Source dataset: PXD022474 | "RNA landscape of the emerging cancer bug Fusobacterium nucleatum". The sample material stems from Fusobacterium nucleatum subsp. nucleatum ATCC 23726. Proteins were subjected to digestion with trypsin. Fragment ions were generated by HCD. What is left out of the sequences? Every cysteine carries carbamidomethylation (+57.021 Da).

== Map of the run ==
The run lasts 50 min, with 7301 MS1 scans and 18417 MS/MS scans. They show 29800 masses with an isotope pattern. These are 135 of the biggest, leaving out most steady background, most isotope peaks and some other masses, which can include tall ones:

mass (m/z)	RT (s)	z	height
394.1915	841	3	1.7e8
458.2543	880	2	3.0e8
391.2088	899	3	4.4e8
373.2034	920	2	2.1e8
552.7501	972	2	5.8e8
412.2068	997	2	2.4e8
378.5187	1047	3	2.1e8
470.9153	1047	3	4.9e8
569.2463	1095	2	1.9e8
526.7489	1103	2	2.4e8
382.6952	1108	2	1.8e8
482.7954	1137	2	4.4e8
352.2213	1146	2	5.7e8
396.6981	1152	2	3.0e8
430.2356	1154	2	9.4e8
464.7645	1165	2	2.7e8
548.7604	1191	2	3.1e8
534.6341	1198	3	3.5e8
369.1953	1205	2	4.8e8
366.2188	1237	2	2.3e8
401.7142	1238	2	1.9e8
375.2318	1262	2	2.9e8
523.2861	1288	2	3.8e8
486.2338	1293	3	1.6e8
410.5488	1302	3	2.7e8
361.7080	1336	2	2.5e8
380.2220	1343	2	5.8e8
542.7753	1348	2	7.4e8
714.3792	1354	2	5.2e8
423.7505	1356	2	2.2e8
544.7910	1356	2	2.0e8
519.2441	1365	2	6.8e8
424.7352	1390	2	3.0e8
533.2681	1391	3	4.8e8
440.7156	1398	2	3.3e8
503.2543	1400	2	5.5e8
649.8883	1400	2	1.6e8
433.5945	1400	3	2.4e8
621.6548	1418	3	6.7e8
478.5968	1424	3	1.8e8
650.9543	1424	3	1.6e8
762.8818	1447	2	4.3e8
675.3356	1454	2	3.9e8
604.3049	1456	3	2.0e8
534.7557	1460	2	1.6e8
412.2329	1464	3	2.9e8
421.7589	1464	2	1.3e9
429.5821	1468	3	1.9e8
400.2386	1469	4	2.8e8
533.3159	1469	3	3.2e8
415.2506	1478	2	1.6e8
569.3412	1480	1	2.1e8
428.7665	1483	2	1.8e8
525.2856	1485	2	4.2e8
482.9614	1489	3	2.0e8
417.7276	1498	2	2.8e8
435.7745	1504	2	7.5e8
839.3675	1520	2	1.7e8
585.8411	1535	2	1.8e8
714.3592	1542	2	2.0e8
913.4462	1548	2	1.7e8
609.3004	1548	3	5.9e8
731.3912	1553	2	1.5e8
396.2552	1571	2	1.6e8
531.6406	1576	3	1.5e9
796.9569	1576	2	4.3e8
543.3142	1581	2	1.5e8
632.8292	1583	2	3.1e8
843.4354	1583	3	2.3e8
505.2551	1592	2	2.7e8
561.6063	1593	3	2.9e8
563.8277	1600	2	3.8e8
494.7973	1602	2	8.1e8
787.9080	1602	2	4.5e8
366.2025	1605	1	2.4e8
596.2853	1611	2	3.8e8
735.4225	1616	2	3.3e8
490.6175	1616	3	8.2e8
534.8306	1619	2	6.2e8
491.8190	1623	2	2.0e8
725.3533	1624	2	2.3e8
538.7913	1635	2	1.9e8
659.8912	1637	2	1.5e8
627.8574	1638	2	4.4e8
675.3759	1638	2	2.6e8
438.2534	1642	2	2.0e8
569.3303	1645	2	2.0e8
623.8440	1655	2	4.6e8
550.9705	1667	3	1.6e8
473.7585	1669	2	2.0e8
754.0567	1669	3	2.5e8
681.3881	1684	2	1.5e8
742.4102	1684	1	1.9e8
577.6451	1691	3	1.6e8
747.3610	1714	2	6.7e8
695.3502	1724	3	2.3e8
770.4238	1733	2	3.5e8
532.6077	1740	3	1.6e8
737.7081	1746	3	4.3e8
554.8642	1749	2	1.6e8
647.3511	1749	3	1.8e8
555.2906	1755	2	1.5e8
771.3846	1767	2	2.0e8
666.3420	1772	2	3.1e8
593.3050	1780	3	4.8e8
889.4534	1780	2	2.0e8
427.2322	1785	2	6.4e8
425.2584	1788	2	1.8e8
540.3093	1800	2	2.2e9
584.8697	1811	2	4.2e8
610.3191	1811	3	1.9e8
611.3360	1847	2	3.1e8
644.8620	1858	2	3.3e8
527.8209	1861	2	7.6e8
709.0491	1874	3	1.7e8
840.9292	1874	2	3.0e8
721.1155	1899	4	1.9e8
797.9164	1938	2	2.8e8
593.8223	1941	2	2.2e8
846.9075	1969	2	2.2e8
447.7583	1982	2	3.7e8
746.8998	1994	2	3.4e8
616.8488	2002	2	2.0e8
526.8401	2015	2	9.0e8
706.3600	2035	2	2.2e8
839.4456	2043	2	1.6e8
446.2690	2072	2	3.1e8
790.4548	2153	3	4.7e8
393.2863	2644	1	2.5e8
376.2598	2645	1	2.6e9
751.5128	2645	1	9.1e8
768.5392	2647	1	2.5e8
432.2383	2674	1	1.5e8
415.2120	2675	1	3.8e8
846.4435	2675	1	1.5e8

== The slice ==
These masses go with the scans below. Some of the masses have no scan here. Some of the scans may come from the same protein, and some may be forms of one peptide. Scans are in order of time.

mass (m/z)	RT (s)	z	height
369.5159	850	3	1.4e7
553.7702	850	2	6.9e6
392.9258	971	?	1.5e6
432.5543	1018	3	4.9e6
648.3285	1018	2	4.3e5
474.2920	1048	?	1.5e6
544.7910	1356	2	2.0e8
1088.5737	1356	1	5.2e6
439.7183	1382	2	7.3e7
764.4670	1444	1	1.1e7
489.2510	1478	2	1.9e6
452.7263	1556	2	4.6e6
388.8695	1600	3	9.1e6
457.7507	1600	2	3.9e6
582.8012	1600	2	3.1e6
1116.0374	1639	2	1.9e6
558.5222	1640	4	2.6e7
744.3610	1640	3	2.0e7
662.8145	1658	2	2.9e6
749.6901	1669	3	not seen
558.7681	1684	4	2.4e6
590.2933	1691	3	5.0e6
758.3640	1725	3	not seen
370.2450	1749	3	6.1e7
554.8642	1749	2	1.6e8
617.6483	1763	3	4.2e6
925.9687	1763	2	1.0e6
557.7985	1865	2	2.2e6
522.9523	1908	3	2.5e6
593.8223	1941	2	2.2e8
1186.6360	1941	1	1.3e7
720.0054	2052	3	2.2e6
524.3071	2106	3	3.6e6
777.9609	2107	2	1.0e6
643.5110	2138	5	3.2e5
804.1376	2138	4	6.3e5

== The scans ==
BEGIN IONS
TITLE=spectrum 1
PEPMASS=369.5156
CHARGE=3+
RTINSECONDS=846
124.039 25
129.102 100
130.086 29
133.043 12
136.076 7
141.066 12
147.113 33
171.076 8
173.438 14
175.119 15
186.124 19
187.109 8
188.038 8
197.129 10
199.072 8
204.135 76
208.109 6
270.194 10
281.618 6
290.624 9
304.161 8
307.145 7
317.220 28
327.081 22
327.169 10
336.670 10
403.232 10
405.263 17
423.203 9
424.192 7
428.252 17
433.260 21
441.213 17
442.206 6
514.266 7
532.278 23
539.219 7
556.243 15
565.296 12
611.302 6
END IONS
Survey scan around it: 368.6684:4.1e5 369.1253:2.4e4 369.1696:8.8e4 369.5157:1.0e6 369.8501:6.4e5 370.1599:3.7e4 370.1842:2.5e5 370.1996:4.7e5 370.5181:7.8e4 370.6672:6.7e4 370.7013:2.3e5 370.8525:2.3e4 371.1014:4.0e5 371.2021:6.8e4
Top hit: ESKNDSELGK
ID confidence: 90%
Source protein: Phosphoglycerate kinase (pgk, Q8RFN7)
Marked peaks: 129.10 y1-H2O | 130.09 y1-NH3 | 147.11 y1 | 186.12 y2-H2O | 187.11 y2-NH3 | 199.07 b2-H2O | 204.14 y2 | 317.22 y3 | 327.17 b3-H2O | 428.25 y4-H2O | 441.21 b4-H2O | 556.24 b5-H2O

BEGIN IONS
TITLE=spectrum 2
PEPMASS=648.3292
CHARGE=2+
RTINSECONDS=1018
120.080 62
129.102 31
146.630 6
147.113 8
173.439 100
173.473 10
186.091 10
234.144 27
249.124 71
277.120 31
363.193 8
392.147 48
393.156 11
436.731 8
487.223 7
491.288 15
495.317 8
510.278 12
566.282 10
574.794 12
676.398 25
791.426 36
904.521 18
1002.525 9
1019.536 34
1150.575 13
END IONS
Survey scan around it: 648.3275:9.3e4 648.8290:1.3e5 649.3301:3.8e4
Top hit: FEDLDGKKESK
ID confidence: 99%
Source protein: Phosphoglycerate kinase (pgk, Q8RFN7)
Marked peaks: 120.08 Imm-F | 129.10 y1-H2O | 147.11 y1 | 234.14 y2 | 249.12 a2 | 277.12 b2 | 363.19 y3 | 392.15 b3 | 487.22 b4-H2O | 491.29 y4 | 510.28 y9^2+ | 566.28 y10-NH3^2+ | 574.79 y10^2+ | 676.40 y6 | 791.43 y7 | 904.52 y8 | 1002.53 y9-NH3 | 1019.54 y9

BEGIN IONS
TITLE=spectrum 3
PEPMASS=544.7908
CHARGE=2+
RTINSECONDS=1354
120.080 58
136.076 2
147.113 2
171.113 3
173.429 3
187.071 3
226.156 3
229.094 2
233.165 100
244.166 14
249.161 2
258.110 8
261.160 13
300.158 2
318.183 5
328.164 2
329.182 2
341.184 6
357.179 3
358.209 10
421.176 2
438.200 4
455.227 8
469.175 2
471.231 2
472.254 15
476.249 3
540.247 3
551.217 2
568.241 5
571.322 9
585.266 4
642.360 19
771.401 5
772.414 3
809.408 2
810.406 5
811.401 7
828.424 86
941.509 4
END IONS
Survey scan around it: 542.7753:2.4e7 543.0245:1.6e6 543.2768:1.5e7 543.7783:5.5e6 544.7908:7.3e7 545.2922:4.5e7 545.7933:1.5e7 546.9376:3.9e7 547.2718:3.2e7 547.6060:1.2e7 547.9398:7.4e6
Top hit: FIGEAVNNPK
ID confidence: 99%
Source protein: Phosphoglycerate kinase (pgk, Q8RFN7)
Marked peaks: 120.08 Imm-F | 147.11 y1 | 171.11 int IG | 187.07 int GE | 226.16 y2-H2O | 229.09 int NN | 233.17 a2 | 244.17 y2 | 258.11 int GEA | 261.16 b2 | 300.16 int IGE | 318.18 b3 | 328.16 int VNN | 341.18 y3-NH3 | 357.18 int GEAV | 358.21 y3 | 455.23 y4-NH3 | 472.25 y4 | 571.32 y5 | 642.36 y6 | 771.40 y7 | 810.41 y8-H2O | 811.40 y8-NH3 | 828.42 y8 | 941.51 y9

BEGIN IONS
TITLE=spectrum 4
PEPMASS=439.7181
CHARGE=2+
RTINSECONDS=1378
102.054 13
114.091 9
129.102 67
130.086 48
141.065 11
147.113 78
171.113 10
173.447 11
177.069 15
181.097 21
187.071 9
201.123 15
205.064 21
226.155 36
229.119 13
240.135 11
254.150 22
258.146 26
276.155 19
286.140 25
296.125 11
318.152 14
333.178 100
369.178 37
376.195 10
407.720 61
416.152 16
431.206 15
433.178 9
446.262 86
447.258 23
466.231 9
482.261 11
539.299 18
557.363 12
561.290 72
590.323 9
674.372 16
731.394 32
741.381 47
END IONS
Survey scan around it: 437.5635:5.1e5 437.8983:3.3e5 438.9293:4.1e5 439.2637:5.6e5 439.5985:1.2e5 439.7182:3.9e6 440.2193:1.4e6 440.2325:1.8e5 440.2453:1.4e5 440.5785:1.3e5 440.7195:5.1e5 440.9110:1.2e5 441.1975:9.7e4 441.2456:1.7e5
Top hit: M(ox)GLDIGEK
ID confidence: 99%
Source protein: Phosphoglycerate kinase (pgk, Q8RFN7)
Marked peaks: 102.05 Imm-E | 129.10 y1-H2O | 130.09 y1-NH3 | 141.07 b2-CH4SO | 147.11 y1 | 171.11 int GL | 177.07 a2 | 187.07 int GE | 201.12 int LD-CO | 205.06 b2 | 229.12 int LD | 254.15 b3-CH4SO | 258.15 y2-H2O | 276.16 y2 | 286.14 int GLD | 318.15 b3 | 333.18 y3 | 369.18 b4-CH4SO | 407.72 precursor-CH4SO^2+ | 431.21 precursor-NH3^2+ | 433.18 b4 | 446.26 y4 | 482.26 b5-CH4SO | 561.29 y5 | 674.37 y6 | 731.39 y7

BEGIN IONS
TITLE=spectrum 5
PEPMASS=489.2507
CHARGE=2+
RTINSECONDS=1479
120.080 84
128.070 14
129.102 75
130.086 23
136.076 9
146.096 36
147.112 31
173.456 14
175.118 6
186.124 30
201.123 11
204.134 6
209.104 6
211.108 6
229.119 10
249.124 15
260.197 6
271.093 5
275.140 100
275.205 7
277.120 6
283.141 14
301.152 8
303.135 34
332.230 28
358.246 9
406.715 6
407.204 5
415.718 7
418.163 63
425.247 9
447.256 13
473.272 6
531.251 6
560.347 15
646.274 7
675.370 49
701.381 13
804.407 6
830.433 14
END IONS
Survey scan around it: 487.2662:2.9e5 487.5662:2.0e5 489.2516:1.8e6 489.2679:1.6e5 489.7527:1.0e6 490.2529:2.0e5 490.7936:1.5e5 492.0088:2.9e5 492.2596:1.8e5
Top hit: (+26)-FEDLDGKK
ID confidence: 70%
Alternative assignments: none of these - 30%
Source protein: Phosphoglycerate kinase (pgk, Q8RFN7), if the peptide is right
Marked peaks: 120.08 Imm-F | 129.10 y1-H2O | 130.09 y1-NH3 | 146.10 a1 | 147.11 y1 | 186.12 int GK | 201.12 int DL-CO | 229.12 int DL | 275.14 a2 | 275.21 y2 | 301.15 int DGK | 303.14 b2 | 332.23 y3 | 418.16 b3 | 447.26 y4 | 531.25 b4 | 560.35 y5 | 646.27 b5 | 675.37 y6 | 804.41 y7

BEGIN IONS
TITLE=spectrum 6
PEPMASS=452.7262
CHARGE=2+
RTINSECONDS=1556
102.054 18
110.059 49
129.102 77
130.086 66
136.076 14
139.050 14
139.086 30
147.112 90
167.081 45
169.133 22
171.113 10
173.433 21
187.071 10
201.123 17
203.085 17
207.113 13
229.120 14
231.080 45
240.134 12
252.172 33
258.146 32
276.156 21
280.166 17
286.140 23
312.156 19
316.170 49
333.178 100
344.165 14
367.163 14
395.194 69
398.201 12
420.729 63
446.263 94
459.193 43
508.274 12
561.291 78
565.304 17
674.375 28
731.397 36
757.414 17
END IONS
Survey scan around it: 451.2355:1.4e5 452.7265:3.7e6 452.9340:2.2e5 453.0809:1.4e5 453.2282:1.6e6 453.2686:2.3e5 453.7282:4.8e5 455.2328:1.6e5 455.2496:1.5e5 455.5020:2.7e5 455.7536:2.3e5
Against scan 4, this peptide measures about 26.02 Da heavier. Shared peaks include that scan's y1, y2, y3, y4, y5, y6 and y7. Shifted by that mass: that scan's b2 to 231.08, b3 to 344.17, b4 to 459.19.
Top hit: (+26)-M(ox)GLDIGEK
ID confidence: 90%
Source protein: Phosphoglycerate kinase (pgk, Q8RFN7)
Marked peaks: 102.05 Imm-E | 129.10 y1-H2O | 130.09 y1-NH3 | 147.11 y1 | 167.08 b2-CH4SO | 171.11 int GL | 187.07 int GE | 201.12 int LD-CO | 203.09 a2 | 229.12 int LD | 231.08 b2 | 258.15 y2-H2O | 276.16 y2 | 280.17 b3-CH4SO | 286.14 int GLD | 316.17 a3 | 333.18 y3 | 344.17 b3 | 395.19 b4-CH4SO | 420.73 precursor-CH4SO^2+ | 446.26 y4 | 459.19 b4 | 561.29 y5 | 565.30 b6-CH4SO | 674.38 y6 | 731.40 y7

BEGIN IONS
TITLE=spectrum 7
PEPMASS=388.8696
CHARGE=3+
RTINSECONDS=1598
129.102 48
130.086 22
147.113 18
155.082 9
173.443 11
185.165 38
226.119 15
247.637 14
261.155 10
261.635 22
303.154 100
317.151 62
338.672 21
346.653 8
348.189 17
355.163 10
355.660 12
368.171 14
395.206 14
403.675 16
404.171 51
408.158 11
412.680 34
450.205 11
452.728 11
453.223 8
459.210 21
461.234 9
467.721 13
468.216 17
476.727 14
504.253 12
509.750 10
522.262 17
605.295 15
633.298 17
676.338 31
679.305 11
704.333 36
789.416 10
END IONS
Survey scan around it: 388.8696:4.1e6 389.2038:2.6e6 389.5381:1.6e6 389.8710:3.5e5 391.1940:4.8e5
Top hit: VLPGVEAISNK with a calcium ion in place of two protons (+37.947 Da); the site is not settled
ID confidence: 90%
Source protein: Phosphoglycerate kinase (pgk, Q8RFN7)
Marked peaks: 129.10 y1-H2O | 130.09 y1-NH3 | 147.11 y1 | 185.17 a2 | 261.16 y2 | 348.19 y3 | 467.72 y9-H2O^2+ | 468.22 y9-NH3^2+ | 476.73 y9^2+ | 605.30 a6 | 633.30 b6 | 676.34 a7 | 704.33 b7

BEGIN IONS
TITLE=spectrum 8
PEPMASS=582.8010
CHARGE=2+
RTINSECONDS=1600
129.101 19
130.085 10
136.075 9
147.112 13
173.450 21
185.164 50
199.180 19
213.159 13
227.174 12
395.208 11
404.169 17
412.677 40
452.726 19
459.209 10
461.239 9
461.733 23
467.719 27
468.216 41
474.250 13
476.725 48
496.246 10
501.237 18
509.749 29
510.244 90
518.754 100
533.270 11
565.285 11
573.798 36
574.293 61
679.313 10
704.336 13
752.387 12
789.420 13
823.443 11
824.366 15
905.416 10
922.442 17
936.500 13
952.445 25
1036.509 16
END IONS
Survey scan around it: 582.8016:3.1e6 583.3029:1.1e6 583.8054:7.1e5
Top hit: VLPGVEAISNK + a calcium ion in place of two protons (+37.947 Da) (site open)
ID confidence: 40%
Alternative assignments: none of these - 60%
Source protein: Phosphoglycerate kinase (pgk, Q8RFN7), if the peptide is right
Marked peaks: 129.10 y1-H2O | 130.09 y1-NH3 | 147.11 y1 | 185.16 a2 | 213.16 b2 | 467.72 y9-H2O^2+ | 468.22 y9-NH3^2+ | 476.73 y9^2+ | 533.27 y10^2+ | 573.80 precursor-H2O^2+ | 574.29 precursor-NH3^2+ | 704.34 b7 | 952.45 y9

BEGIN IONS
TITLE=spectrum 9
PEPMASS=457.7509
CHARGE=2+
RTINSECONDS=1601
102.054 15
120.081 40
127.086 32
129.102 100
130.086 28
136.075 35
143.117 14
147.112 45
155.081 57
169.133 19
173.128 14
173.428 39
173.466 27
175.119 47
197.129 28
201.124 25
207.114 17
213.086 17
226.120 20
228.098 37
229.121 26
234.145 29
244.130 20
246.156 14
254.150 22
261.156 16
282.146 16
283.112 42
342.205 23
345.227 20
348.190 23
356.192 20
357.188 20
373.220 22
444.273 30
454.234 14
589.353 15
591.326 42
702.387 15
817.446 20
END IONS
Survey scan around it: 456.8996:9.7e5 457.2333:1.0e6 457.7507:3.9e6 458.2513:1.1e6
Against scan 7, this peptide measures about 250.10 Da lighter. The two peak together, so the shorter may have broken off the longer in the ion source. Recurring here: that scan's y1, y2 and y3. Shifted by that mass: that scan's b7 to 454.23 (b5 here).
Top hit: PGVEAISNK
ID confidence: 99%
Source protein: Phosphoglycerate kinase (pgk, Q8RFN7)
Marked peaks: 102.05 Imm-E | 127.09 a2 | 129.10 y1-H2O | 130.09 y1-NH3 | 147.11 y1 | 155.08 b2 | 244.13 y2-NH3 | 254.15 b3 | 261.16 y2 | 348.19 y3 | 454.23 b5 | 817.45 y8

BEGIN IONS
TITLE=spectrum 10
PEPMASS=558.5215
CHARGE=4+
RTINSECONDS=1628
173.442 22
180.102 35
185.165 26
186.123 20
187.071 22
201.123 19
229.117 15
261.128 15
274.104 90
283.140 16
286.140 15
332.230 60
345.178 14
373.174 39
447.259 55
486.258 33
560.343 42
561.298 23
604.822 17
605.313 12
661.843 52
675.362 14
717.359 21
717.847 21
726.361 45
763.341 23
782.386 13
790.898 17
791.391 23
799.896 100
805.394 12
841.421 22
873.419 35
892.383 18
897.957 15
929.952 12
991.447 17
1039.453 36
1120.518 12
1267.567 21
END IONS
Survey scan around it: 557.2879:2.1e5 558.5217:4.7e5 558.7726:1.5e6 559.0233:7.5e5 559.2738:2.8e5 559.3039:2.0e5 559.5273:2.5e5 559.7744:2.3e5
Top hit: SGEVLM(ox)FENTRFEDLDGKK
ID confidence: 99%
Source protein: Phosphoglycerate kinase (pgk, Q8RFN7)
Marked peaks: 186.12 int GK | 187.07 int GE | 201.12 int EV-CO | 229.12 int EV | 261.13 int LM(ox) | 274.10 b3 | 286.14 int GEV | 332.23 y3 | 345.18 a4 | 373.17 b4 | 447.26 y4 | 486.26 b5 | 560.34 y5 | 604.82 y10^2+ | 661.84 y11^2+ | 675.36 y6 | 717.36 y12-H2O^2+ | 717.85 y12-NH3^2+ | 726.36 y12^2+ | 790.90 y13-H2O^2+ | 791.39 y13-NH3^2+ | 799.90 y13^2+ | 841.42 y14-CH4SO^2+ | 873.42 y14^2+ | 897.96 y15-CH4SO^2+ | 929.95 y15^2+

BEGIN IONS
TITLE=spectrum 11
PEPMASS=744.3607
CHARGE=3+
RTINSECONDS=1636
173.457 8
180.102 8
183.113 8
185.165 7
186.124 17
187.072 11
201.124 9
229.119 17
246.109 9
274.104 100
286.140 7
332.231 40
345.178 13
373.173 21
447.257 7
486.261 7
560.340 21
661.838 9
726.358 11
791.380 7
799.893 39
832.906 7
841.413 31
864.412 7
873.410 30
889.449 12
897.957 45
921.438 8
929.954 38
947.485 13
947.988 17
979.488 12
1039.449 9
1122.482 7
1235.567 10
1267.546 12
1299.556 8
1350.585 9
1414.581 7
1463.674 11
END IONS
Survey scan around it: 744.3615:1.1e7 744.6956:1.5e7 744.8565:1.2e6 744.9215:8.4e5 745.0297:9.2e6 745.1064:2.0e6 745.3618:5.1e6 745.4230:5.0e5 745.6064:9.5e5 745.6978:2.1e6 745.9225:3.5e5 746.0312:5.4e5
Same neutral mass as scan 10, at another charge and at about the same time. Recurring here: scan 10's y3, y4, y5, y11^2+, y12^2+, y13^2+, y14^2+ and y15^2+.
Top hit: SGEVLM(ox)FENTRFEDLDGKK
ID confidence: 99%
Source protein: Phosphoglycerate kinase (pgk, Q8RFN7)
Marked peaks: 186.12 int GK | 187.07 int GE | 201.12 int EV-CO | 229.12 int EV | 246.11 a3 | 274.10 b3 | 286.14 int GEV | 332.23 y3 | 345.18 a4 | 373.17 b4 | 447.26 y4 | 486.26 b5 | 560.34 y5 | 661.84 y11^2+ | 726.36 y12^2+ | 791.38 y13-NH3^2+ | 799.89 y13^2+ | 841.41 y14-CH4SO^2+ | 864.41 y14-H2O^2+ | 873.41 y14^2+ | 897.96 y15-CH4SO^2+ | 921.44 y15-NH3^2+ | 929.95 y15^2+ | 947.49 y16-CH4SO^2+ | 947.99 y16-CH4SO^2+ M+1 | 979.49 y16^2+

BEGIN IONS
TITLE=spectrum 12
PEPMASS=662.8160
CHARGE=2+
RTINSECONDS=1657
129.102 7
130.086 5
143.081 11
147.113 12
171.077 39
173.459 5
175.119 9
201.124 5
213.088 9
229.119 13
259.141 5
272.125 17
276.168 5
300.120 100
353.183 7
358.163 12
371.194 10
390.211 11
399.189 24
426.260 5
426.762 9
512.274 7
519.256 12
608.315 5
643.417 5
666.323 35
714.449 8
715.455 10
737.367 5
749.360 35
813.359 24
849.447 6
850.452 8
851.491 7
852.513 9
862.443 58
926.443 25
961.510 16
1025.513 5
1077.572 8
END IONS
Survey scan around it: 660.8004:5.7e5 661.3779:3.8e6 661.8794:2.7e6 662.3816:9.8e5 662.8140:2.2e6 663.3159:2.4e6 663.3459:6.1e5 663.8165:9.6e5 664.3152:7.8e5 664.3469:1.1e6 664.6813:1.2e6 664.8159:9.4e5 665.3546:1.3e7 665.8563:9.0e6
Top hit: (+26)-SGEVLM(ox)FENTR
ID confidence: 85%
Alternative assignments: none of these - 15%
Source protein: Phosphoglycerate kinase (pgk, Q8RFN7)
Marked peaks: 143.08 a2 | 171.08 b2 | 175.12 y1 | 201.12 int EV-CO | 229.12 int EV | 259.14 y2-NH3 | 272.13 a3 | 276.17 y2 | 300.12 b3 | 371.19 a4 | 390.21 y3 | 399.19 b4 | 512.27 b5 | 519.26 y4 | 666.32 y5 | 749.36 y6-CH4SO | 813.36 y6 | 862.44 y7-CH4SO | 926.44 y7 | 961.51 y8-CH4SO | 1025.51 y8

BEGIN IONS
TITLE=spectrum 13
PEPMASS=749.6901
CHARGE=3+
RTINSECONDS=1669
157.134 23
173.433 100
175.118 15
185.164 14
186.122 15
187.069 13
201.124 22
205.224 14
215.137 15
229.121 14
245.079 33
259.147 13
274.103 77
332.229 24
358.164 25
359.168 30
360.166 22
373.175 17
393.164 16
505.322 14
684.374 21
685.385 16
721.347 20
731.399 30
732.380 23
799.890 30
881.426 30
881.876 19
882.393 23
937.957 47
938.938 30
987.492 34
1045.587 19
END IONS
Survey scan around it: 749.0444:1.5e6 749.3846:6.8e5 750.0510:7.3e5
Top hit: SGEVLM(diox)FENTRFEDLDGKK
ID confidence: 35%
Alternative assignments: none of these - 65%
Source protein: Phosphoglycerate kinase (pgk, Q8RFN7), if the peptide is right
Marked peaks: 274.10 b3 | 332.23 y3 | 358.16 int EDL | 373.18 b4 | 799.89 y13^2+ | 881.43 y14^2+ | 937.96 y15^2+ | 987.49 y16^2+

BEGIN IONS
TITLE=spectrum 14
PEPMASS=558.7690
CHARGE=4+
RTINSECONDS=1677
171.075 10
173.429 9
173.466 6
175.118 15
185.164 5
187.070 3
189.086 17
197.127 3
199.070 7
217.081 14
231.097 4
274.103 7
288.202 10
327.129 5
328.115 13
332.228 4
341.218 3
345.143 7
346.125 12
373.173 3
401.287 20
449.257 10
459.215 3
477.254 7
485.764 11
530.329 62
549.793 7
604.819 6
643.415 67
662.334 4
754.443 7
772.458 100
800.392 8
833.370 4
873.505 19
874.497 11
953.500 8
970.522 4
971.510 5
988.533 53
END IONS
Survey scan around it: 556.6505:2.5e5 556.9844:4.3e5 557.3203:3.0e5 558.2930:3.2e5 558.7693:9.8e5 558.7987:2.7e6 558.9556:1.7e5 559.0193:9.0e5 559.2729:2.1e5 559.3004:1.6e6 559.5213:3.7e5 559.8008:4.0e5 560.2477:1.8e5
Against scan 11, this peptide measures about 0.99 Da heavier. Recurring here: scan 11's b3, b4 and y3. Shifted by that mass, divided by the ion's charge: scan 11's y11^2+ to 662.33, y13^2+ to 800.39.
Top hit: SGEVLM(ox)FEN(deam)TRFEDLDGKK
ID confidence: 80%
Alternative assignments: none of these - 20%
Source protein: Phosphoglycerate kinase (pgk, Q8RFN7), if the peptide is right
Marked peaks: 274.10 b3 | 332.23 y3 | 373.17 b4 | 604.82 y10^2+ | 662.33 y11^2+ | 800.39 y13^2+

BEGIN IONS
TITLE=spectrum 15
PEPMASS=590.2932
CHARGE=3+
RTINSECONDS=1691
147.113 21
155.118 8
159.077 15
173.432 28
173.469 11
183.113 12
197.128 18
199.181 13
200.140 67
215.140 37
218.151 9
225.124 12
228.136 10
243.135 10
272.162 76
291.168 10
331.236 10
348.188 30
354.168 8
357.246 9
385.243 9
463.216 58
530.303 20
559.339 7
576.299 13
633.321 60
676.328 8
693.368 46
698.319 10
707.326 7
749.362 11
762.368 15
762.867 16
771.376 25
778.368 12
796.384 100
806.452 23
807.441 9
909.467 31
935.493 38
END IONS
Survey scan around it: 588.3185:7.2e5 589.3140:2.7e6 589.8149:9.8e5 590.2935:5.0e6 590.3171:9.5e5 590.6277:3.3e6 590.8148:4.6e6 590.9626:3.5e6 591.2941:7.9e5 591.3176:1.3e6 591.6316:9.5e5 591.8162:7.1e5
Top hit: NIGTSLVEDDKLDLAK plus a calcium ion in place of two protons (+37.947 Da), site not determined
ID confidence: 40%
Alternative assignments: none of these - 60%
Source protein: Phosphoglycerate kinase (pgk, Q8RFN7), if the peptide is right
Marked peaks: 147.11 y1 | 200.14 a2 | 218.15 y2 | 228.14 b2 | 331.24 y3 | 559.34 y5 | 762.37 y14-H2O^2+ | 762.87 y14-NH3^2+ | 771.38 y14^2+

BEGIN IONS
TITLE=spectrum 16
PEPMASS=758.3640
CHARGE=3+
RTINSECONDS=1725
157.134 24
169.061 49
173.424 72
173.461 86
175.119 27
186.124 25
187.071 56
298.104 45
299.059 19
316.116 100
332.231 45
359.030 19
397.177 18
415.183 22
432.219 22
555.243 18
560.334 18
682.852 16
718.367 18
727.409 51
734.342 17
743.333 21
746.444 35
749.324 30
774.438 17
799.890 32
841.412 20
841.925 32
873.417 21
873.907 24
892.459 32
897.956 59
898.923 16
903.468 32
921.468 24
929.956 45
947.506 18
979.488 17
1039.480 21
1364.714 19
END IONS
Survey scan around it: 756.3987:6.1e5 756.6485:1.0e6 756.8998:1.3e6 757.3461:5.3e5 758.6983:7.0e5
Top hit: (ac)-SGEVLM(ox)FENTRFEDLDGKK
ID confidence: 35%
Alternative assignments: none of these - 65%
Source protein: Phosphoglycerate kinase (pgk, Q8RFN7), if the peptide is right
Marked peaks: 169.06 b2-H2O | 187.07 b2 | 298.10 b3-H2O | 316.12 b3 | 332.23 y3 | 397.18 b4-H2O | 415.18 b4 | 560.33 y5 | 799.89 y13^2+ | 841.41 y14-CH4SO^2+ | 873.42 y14^2+ | 897.96 y15-CH4SO^2+ | 929.96 y15^2+ | 979.49 y16^2+

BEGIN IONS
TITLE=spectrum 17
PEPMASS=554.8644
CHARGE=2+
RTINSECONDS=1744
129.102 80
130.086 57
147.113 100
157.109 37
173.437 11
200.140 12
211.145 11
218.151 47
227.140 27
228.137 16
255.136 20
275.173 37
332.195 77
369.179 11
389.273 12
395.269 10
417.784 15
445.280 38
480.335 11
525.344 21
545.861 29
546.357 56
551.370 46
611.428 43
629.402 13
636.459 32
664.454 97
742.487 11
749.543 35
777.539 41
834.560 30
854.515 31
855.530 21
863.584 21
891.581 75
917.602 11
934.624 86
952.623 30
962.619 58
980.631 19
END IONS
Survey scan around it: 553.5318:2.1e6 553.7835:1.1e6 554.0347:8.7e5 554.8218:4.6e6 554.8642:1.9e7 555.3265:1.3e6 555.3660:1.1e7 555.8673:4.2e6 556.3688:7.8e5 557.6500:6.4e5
Top hit: RPLIAILGGAK
ID confidence: 99%
Source protein: Phosphoglycerate kinase (pgk, Q8RFN7)
Marked peaks: 129.10 y1-H2O | 130.09 y1-NH3 | 147.11 y1 | 200.14 y2-H2O | 211.15 int PL | 218.15 y2 | 228.14 int LGG | 275.17 y3 | 332.20 y4 | 389.27 b7^2+ | 395.27 int PLIA | 417.78 b8^2+ | 445.28 y5 | 480.34 b4 | 545.86 precursor-H2O^2+ | 546.36 precursor-NH3^2+ | 551.37 b5 | 629.40 y7 | 636.46 a6 | 664.45 b6 | 742.49 y8 | 749.54 a7 | 777.54 b7 | 834.56 b8 | 863.58 a9 | 891.58 b9 | 934.62 a10 | 952.62 y10 | 962.62 b10

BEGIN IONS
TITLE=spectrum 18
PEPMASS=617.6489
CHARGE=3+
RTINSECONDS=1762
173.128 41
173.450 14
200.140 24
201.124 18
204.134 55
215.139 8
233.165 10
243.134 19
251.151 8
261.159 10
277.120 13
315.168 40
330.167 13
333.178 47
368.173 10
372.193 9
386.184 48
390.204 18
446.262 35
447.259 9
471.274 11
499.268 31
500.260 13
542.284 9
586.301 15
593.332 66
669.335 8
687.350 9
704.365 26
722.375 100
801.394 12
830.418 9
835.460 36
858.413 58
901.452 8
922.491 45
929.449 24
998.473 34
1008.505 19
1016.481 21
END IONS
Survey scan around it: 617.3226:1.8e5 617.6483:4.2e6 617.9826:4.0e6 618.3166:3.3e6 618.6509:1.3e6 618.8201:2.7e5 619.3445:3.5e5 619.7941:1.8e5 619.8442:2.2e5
Top hit: FTHISTGGGASLEFLEGK
ID confidence: 99%
Source protein: Phosphoglycerate kinase (pgk, Q8RFN7)
Marked peaks: 173.13 int IS-CO | 201.12 int IS | 204.13 y2 | 215.14 int LE-CO | 233.17 int FL-CO | 243.13 int LE | 251.15 int HI | 261.16 int FL | 277.12 int EF | 315.17 y3-H2O | 330.17 int SLE | 333.18 y3 | 368.17 b3-H2O | 372.19 int LEF-H2O | 386.18 b3 | 390.20 int LEF | 446.26 y4 | 471.27 a4 | 499.27 b4 | 586.30 b5 | 593.33 y5 | 669.34 b6-H2O | 687.35 b6 | 704.37 y6-H2O | 722.38 y6 | 801.39 b8 | 830.42 a9 | 835.46 y7 | 858.41 b9 | 901.45 a10 | 922.49 y8 | 929.45 b10 | 998.47 b11-H2O | 1016.48 b11

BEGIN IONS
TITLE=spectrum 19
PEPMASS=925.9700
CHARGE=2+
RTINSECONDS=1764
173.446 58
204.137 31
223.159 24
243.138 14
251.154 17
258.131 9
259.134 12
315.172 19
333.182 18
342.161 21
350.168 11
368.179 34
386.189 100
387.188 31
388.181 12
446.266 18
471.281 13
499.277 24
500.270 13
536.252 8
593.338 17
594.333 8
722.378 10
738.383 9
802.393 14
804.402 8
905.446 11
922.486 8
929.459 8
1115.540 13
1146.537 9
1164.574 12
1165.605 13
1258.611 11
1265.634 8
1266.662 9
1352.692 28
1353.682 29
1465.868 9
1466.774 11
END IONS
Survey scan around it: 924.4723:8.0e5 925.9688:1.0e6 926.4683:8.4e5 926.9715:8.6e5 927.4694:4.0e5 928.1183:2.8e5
Same neutral mass as scan 18, at another charge and at about the same time. The peaks in common include that scan's b4, b10, y2, y3, y4, y5, y6 and y8.
Top hit: FTHISTGGGASLEFLEGK
ID confidence: 99%
Source protein: Phosphoglycerate kinase (pgk, Q8RFN7)
Marked peaks: 204.14 y2 | 223.16 int HI-CO | 243.14 int LE | 251.15 int HI | 315.17 y3-H2O | 333.18 y3 | 368.18 b3-H2O | 386.19 b3 | 446.27 y4 | 499.28 b4 | 593.34 y5 | 722.38 y6 | 905.45 y8-NH3 | 922.49 y8 | 929.46 b10 | 1164.57 y12 | 1258.61 b13 | 1265.63 y13 | 1352.69 y14

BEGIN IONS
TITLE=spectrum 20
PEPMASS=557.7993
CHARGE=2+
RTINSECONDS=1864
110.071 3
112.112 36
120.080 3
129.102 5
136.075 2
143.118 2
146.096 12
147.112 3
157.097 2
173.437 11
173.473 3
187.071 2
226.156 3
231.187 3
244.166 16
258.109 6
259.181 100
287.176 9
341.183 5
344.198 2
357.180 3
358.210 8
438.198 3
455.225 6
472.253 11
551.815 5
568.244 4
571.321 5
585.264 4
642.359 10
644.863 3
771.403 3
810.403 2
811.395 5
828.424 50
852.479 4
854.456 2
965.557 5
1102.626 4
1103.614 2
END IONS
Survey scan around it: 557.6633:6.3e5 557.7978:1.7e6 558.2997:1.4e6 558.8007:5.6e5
Compared with scan 3, the neutral mass is about 26.02 Da heavier. Shared peaks include that scan's y1, y2, y3, y4, y5, y6, y7 and y8. Moved by the same mass: that scan's b2 to 287.18, b3 to 344.20.
Top hit: (+26)-FIGEAVNNPK
ID confidence: 75%
Alternative assignments: none of these - 25%
Source protein: Phosphoglycerate kinase (pgk, Q8RFN7), if the peptide is right
Marked peaks: 120.08 Imm-F | 129.10 y1-H2O | 146.10 a1 | 147.11 y1 | 187.07 int GE | 226.16 y2-H2O | 244.17 y2 | 258.11 int GEA | 259.18 a2 | 287.18 b2 | 341.18 y3-NH3 | 344.20 b3 | 357.18 int GEAV | 358.21 y3 | 472.25 y4 | 571.32 y5 | 642.36 y6 | 771.40 y7 | 811.40 y8-NH3 | 828.42 y8

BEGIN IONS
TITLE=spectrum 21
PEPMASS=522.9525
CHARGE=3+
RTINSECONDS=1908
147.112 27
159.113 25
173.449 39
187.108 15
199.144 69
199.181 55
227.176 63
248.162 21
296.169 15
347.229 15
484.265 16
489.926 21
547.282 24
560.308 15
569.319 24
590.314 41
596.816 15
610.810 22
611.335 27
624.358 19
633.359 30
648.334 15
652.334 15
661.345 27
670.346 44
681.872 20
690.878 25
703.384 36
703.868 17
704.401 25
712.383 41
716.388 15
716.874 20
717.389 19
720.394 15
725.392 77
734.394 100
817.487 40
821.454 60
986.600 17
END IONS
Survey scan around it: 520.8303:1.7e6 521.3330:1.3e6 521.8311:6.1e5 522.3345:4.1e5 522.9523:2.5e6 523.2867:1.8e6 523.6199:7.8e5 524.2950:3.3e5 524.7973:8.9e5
Top hit: VSDKIGVIENLLTK with a calcium ion in place of two protons (+37.947 Da); the site is not settled
ID confidence: 90%
Source protein: Phosphoglycerate kinase (pgk, Q8RFN7)
Marked peaks: 147.11 y1 | 159.11 a2 | 187.11 b2 | 248.16 y2 | 484.27 y8^2+ | 560.31 y10-H2O^2+ | 569.32 y10^2+ | 624.36 y11-H2O^2+ | 633.36 y11^2+ | 681.87 y12-H2O^2+ | 690.88 y12^2+ | 725.39 y13-H2O^2+ | 734.39 y13^2+

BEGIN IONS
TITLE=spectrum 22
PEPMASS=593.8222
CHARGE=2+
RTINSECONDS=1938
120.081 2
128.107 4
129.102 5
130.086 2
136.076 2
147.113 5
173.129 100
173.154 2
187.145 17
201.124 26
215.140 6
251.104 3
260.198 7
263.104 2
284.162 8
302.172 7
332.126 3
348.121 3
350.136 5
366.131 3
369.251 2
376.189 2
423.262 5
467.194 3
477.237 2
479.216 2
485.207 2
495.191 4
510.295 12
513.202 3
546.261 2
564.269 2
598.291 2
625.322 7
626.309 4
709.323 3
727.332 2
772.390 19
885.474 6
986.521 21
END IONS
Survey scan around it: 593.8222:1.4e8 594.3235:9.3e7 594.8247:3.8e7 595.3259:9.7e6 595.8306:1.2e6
Top hit: TVTLFDSYIK
ID confidence: 99%
Source protein: Phosphoglycerate kinase (pgk, Q8RFN7)
Marked peaks: 120.08 Imm-F | 129.10 y1-H2O | 130.09 y1-NH3 | 136.08 Imm-Y | 147.11 y1 | 173.13 a2 | 187.15 int TL-CO | 201.12 b2 | 215.14 int TL | 251.10 int SY | 260.20 y2 | 263.10 int FD | 284.16 b3-H2O | 302.17 b3 | 332.13 int FDS-H2O | 348.12 int DSY-H2O | 350.14 int FDS | 366.13 int DSY | 376.19 int LFD | 423.26 y3 | 477.24 int TLFD | 479.22 int DSYI | 510.30 y4 | 513.20 int FDSY | 625.32 y5 | 772.39 y6 | 885.47 y7 | 986.52 y8

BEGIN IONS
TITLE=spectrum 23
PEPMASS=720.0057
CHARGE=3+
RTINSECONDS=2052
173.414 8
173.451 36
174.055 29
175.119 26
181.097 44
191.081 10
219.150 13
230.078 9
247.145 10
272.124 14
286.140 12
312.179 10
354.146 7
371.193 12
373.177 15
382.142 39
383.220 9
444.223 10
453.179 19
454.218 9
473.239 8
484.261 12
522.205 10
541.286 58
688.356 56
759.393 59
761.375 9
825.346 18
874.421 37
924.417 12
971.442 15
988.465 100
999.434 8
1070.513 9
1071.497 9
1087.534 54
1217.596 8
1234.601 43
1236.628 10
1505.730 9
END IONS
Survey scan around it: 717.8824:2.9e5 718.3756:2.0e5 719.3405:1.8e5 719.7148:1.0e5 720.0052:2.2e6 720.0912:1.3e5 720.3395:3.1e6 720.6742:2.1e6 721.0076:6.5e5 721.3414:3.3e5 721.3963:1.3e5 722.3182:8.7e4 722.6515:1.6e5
Top hit: YW(diox)ASLGDVFVNDAFGTAHR
ID confidence: 90%
Source protein: Phosphoglycerate kinase (pgk, Q8RFN7)
Marked peaks: 175.12 y1 | 219.15 int VF-CO | 230.08 int ND | 247.15 int VF | 272.12 int GDV | 286.14 int LGD | 312.18 y2 | 354.15 a2 | 371.19 y7-H2O^2+ | 382.14 b2 | 383.22 y3 | 453.18 b3 | 484.26 y4 | 522.21 b4-H2O | 541.29 y5 | 688.36 y6 | 759.39 y7 | 825.35 b7 | 874.42 y8 | 924.42 b8 | 971.44 y9-NH3 | 988.47 y9 | 1070.51 y10-NH3 | 1087.53 y10 | 1234.60 y11 | 1505.73 y14

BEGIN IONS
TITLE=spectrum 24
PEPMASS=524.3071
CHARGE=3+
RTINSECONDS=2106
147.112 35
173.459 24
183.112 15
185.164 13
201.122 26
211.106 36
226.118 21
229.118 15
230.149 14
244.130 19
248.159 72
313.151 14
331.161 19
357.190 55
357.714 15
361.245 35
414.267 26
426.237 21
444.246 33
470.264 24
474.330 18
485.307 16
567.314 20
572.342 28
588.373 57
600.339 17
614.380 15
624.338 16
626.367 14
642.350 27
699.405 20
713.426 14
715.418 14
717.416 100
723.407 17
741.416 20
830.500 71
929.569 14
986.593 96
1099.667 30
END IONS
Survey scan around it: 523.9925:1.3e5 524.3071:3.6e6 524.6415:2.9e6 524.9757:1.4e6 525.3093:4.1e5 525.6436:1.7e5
Top hit: (ac)-VSDKIGVIENLLTK
ID confidence: 90%
Source protein: Phosphoglycerate kinase (pgk, Q8RFN7)
Marked peaks: 147.11 y1 | 201.12 a2 | 211.11 b2-H2O | 229.12 b2 | 230.15 y2-H2O | 244.13 int DK | 248.16 y2 | 313.15 int SDK-H2O | 331.16 int SDK | 361.25 y3 | 444.25 int SDKI | 470.26 int IENL | 474.33 y4 | 567.31 b5-H2O | 588.37 y5 | 614.38 y11^2+ | 624.34 b6-H2O | 642.35 b6 | 699.41 y6-H2O | 713.43 a7 | 715.42 y13^2+ | 717.42 y6 | 723.41 b7-H2O | 741.42 b7 | 830.50 y7 | 929.57 y8 | 986.59 y9 | 1099.67 y10

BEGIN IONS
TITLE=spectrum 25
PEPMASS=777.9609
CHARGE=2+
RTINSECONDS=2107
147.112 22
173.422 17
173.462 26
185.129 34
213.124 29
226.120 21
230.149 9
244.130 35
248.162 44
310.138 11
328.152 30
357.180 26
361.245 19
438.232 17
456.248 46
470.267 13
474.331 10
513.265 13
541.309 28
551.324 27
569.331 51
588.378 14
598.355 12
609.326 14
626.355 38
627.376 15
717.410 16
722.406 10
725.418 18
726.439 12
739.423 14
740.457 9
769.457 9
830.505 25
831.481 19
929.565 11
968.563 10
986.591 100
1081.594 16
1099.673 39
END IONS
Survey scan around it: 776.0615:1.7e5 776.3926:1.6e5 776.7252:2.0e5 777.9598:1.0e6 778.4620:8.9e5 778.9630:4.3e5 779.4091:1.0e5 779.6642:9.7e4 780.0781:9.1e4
Against scan 24, this peptide measures about 15.99 Da lighter. Shared peaks include that scan's y3, y4, y5, y6, y7, y8, y9 and y10. Moved by the same mass: that scan's b2 to 213.12, b6 to 626.36, b7 to 725.42.
Top hit: (+26)-VSDKIGVIENLLTK
ID confidence: 90%
Source protein: Phosphoglycerate kinase (pgk, Q8RFN7)
Marked peaks: 147.11 y1 | 185.13 a2 | 213.12 b2 | 230.15 y2-H2O | 244.13 int DK | 248.16 y2 | 310.14 b3-H2O | 328.15 b3 | 357.18 int IEN | 361.25 y3 | 438.23 b4-H2O | 456.25 b4 | 474.33 y4 | 541.31 b10^2+ | 551.32 b5-H2O | 569.33 b5 | 588.38 y5 | 598.36 a6 | 609.33 b6-NH3 | 626.36 b6 | 717.41 y6 | 725.42 b7 | 769.46 precursor-NH3^2+ | 830.51 y7 | 929.57 y8 | 986.59 y9 | 1081.59 b10 | 1099.67 y10

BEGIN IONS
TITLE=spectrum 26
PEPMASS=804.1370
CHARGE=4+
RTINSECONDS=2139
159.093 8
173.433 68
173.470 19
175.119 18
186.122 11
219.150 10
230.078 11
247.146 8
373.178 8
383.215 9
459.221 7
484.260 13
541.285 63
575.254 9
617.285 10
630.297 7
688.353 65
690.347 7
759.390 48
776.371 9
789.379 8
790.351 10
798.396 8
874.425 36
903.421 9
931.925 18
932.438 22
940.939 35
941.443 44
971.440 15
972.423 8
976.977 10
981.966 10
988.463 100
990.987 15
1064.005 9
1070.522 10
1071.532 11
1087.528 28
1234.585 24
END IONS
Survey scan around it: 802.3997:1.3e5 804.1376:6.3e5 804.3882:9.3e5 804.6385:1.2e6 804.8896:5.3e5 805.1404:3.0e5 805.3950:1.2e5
Compared with scan 23, the neutral mass is about 1055.52 Da heavier. Recurring here: that scan's y4, y5, y6, y7, y8, y9, y10 and y11.
Top hit: ESKNDSELGKYWASLGDVFVNDAFGTAHR
ID confidence: 99%
Source protein: Phosphoglycerate kinase (pgk, Q8RFN7)
Marked peaks: 159.09 Imm-W | 175.12 y1 | 186.12 int GK | 219.15 int VF-CO | 230.08 int ND | 247.15 int VF | 383.22 y3 | 459.22 b4 | 484.26 y4 | 541.29 y5 | 617.29 b11-H2O^2+ | 688.35 y6 | 759.39 y7 | 874.43 y8 | 931.93 b17-H2O^2+ | 940.94 b17^2+ | 941.44 b17^2+ M+1 | 971.44 y9-NH3 | 981.97 y18^2+ | 988.46 y9 | 1064.01 b19^2+ | 1070.52 b10-H2O | 1071.53 b10-H2O M+1 | 1087.53 y10 | 1234.59 y11

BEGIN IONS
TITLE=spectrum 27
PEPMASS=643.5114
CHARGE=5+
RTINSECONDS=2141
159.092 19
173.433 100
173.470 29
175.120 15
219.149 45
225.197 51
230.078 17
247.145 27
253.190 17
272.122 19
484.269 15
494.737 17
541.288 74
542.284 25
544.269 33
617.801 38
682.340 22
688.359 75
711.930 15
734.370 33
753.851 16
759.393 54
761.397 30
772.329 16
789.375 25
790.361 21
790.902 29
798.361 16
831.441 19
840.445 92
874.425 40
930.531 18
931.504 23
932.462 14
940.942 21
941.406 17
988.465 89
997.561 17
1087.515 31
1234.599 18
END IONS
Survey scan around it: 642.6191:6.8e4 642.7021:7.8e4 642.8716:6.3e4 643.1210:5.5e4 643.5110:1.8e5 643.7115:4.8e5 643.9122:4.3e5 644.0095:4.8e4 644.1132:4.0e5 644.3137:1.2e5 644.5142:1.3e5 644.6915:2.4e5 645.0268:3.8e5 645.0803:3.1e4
The same neutral mass as scan 26, at another charge and at about the same time. Shared peaks include that scan's y4, y5, y6, y7, y8, y9, y10 and y11.
Top hit: ESKNDSELGKYWASLGDVFVNDAFGTAHR
ID confidence: 90%
Source protein: Phosphoglycerate kinase (pgk, Q8RFN7)
Marked peaks: 159.09 Imm-W | 175.12 y1 | 219.15 int VF-CO | 230.08 int ND | 247.15 int VF | 484.27 y4 | 494.74 y9^2+ | 541.29 y5 | 544.27 y10^2+ | 617.80 y11^2+ | 688.36 y6 | 759.39 y7 | 772.33 b7-H2O | 789.38 b14-H2O^2+ | 798.36 b14^2+ | 874.43 y8 | 940.94 b17^2+ | 988.47 y9 | 1087.52 y10 | 1234.60 y11

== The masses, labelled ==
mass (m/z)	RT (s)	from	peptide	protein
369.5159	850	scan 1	ESKNDSELGK	pgk
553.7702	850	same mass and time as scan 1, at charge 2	ESKNDSELGK	pgk
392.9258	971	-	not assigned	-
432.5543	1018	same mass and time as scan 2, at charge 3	FEDLDGKKESK	pgk
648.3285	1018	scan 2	FEDLDGKKESK	pgk
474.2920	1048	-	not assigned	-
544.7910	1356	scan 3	FIGEAVNNPK	pgk
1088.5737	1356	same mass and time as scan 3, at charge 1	FIGEAVNNPK	pgk
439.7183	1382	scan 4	M(ox)GLDIGEK	pgk
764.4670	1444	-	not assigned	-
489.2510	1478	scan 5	(+26)-FEDLDGKK (uncertain)	pgk, if the peptide is right
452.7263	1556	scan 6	(+26)-M(ox)GLDIGEK	pgk
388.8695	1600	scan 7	VLPGVEAISNK + a calcium ion in place of two protons (+37.947 Da) (site open)	pgk
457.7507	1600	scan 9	PGVEAISNK	pgk
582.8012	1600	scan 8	VLPGVEAISNK and a calcium ion in place of two protons (+37.947 Da), position not fixed by the fragments (only a guess)	pgk, if the peptide is right
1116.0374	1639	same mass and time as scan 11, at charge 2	SGEVLM(ox)FENTRFEDLDGKK	pgk
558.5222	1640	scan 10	SGEVLM(ox)FENTRFEDLDGKK	pgk
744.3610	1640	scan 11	SGEVLM(ox)FENTRFEDLDGKK	pgk
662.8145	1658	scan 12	(+26)-SGEVLM(ox)FENTR	pgk
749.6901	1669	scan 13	SGEVLM(diox)FENTRFEDLDGKK (only a guess)	pgk, if the peptide is right
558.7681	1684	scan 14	SGEVLM(ox)FEN(deam)TRFEDLDGKK (uncertain)	pgk, if the peptide is right
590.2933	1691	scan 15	NIGTSLVEDDKLDLAK + a calcium ion in place of two protons (+37.947 Da) (site open) (only a guess)	pgk, if the peptide is right
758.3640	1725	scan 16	(ac)-SGEVLM(ox)FENTRFEDLDGKK (only a guess)	pgk, if the peptide is right
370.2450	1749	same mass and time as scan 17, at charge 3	RPLIAILGGAK	pgk
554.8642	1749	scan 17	RPLIAILGGAK	pgk
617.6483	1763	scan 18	FTHISTGGGASLEFLEGK	pgk
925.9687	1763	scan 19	FTHISTGGGASLEFLEGK	pgk
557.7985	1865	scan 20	(+26)-FIGEAVNNPK (uncertain)	pgk, if the peptide is right
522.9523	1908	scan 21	VSDKIGVIENLLTK + a calcium ion in place of two protons (+37.947 Da) (site open)	pgk
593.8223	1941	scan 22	TVTLFDSYIK	pgk
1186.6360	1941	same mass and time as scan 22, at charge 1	TVTLFDSYIK	pgk
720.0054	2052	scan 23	YW(diox)ASLGDVFVNDAFGTAHR	pgk
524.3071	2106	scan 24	(ac)-VSDKIGVIENLLTK	pgk
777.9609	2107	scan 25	(+26)-VSDKIGVIENLLTK	pgk
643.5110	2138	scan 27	ESKNDSELGKYWASLGDVFVNDAFGTAHR	pgk
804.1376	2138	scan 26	ESKNDSELGKYWASLGDVFVNDAFGTAHR	pgk

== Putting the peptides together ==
- Scans 1, 2, 3, 4, 6, 7, 9, 10, 11, 12, 17, 18, 19, 21, 22, 23, 24, 25, 26 and 27: 14 peptides of Phosphoglycerate kinase (pgk, Q8RFN7). These scans cover residues 108-155, 184-218, 295-312 and 370-398 of its 398 residues. Scans 5, 8, 13, 14, 15, 16 and 20 may belong here too.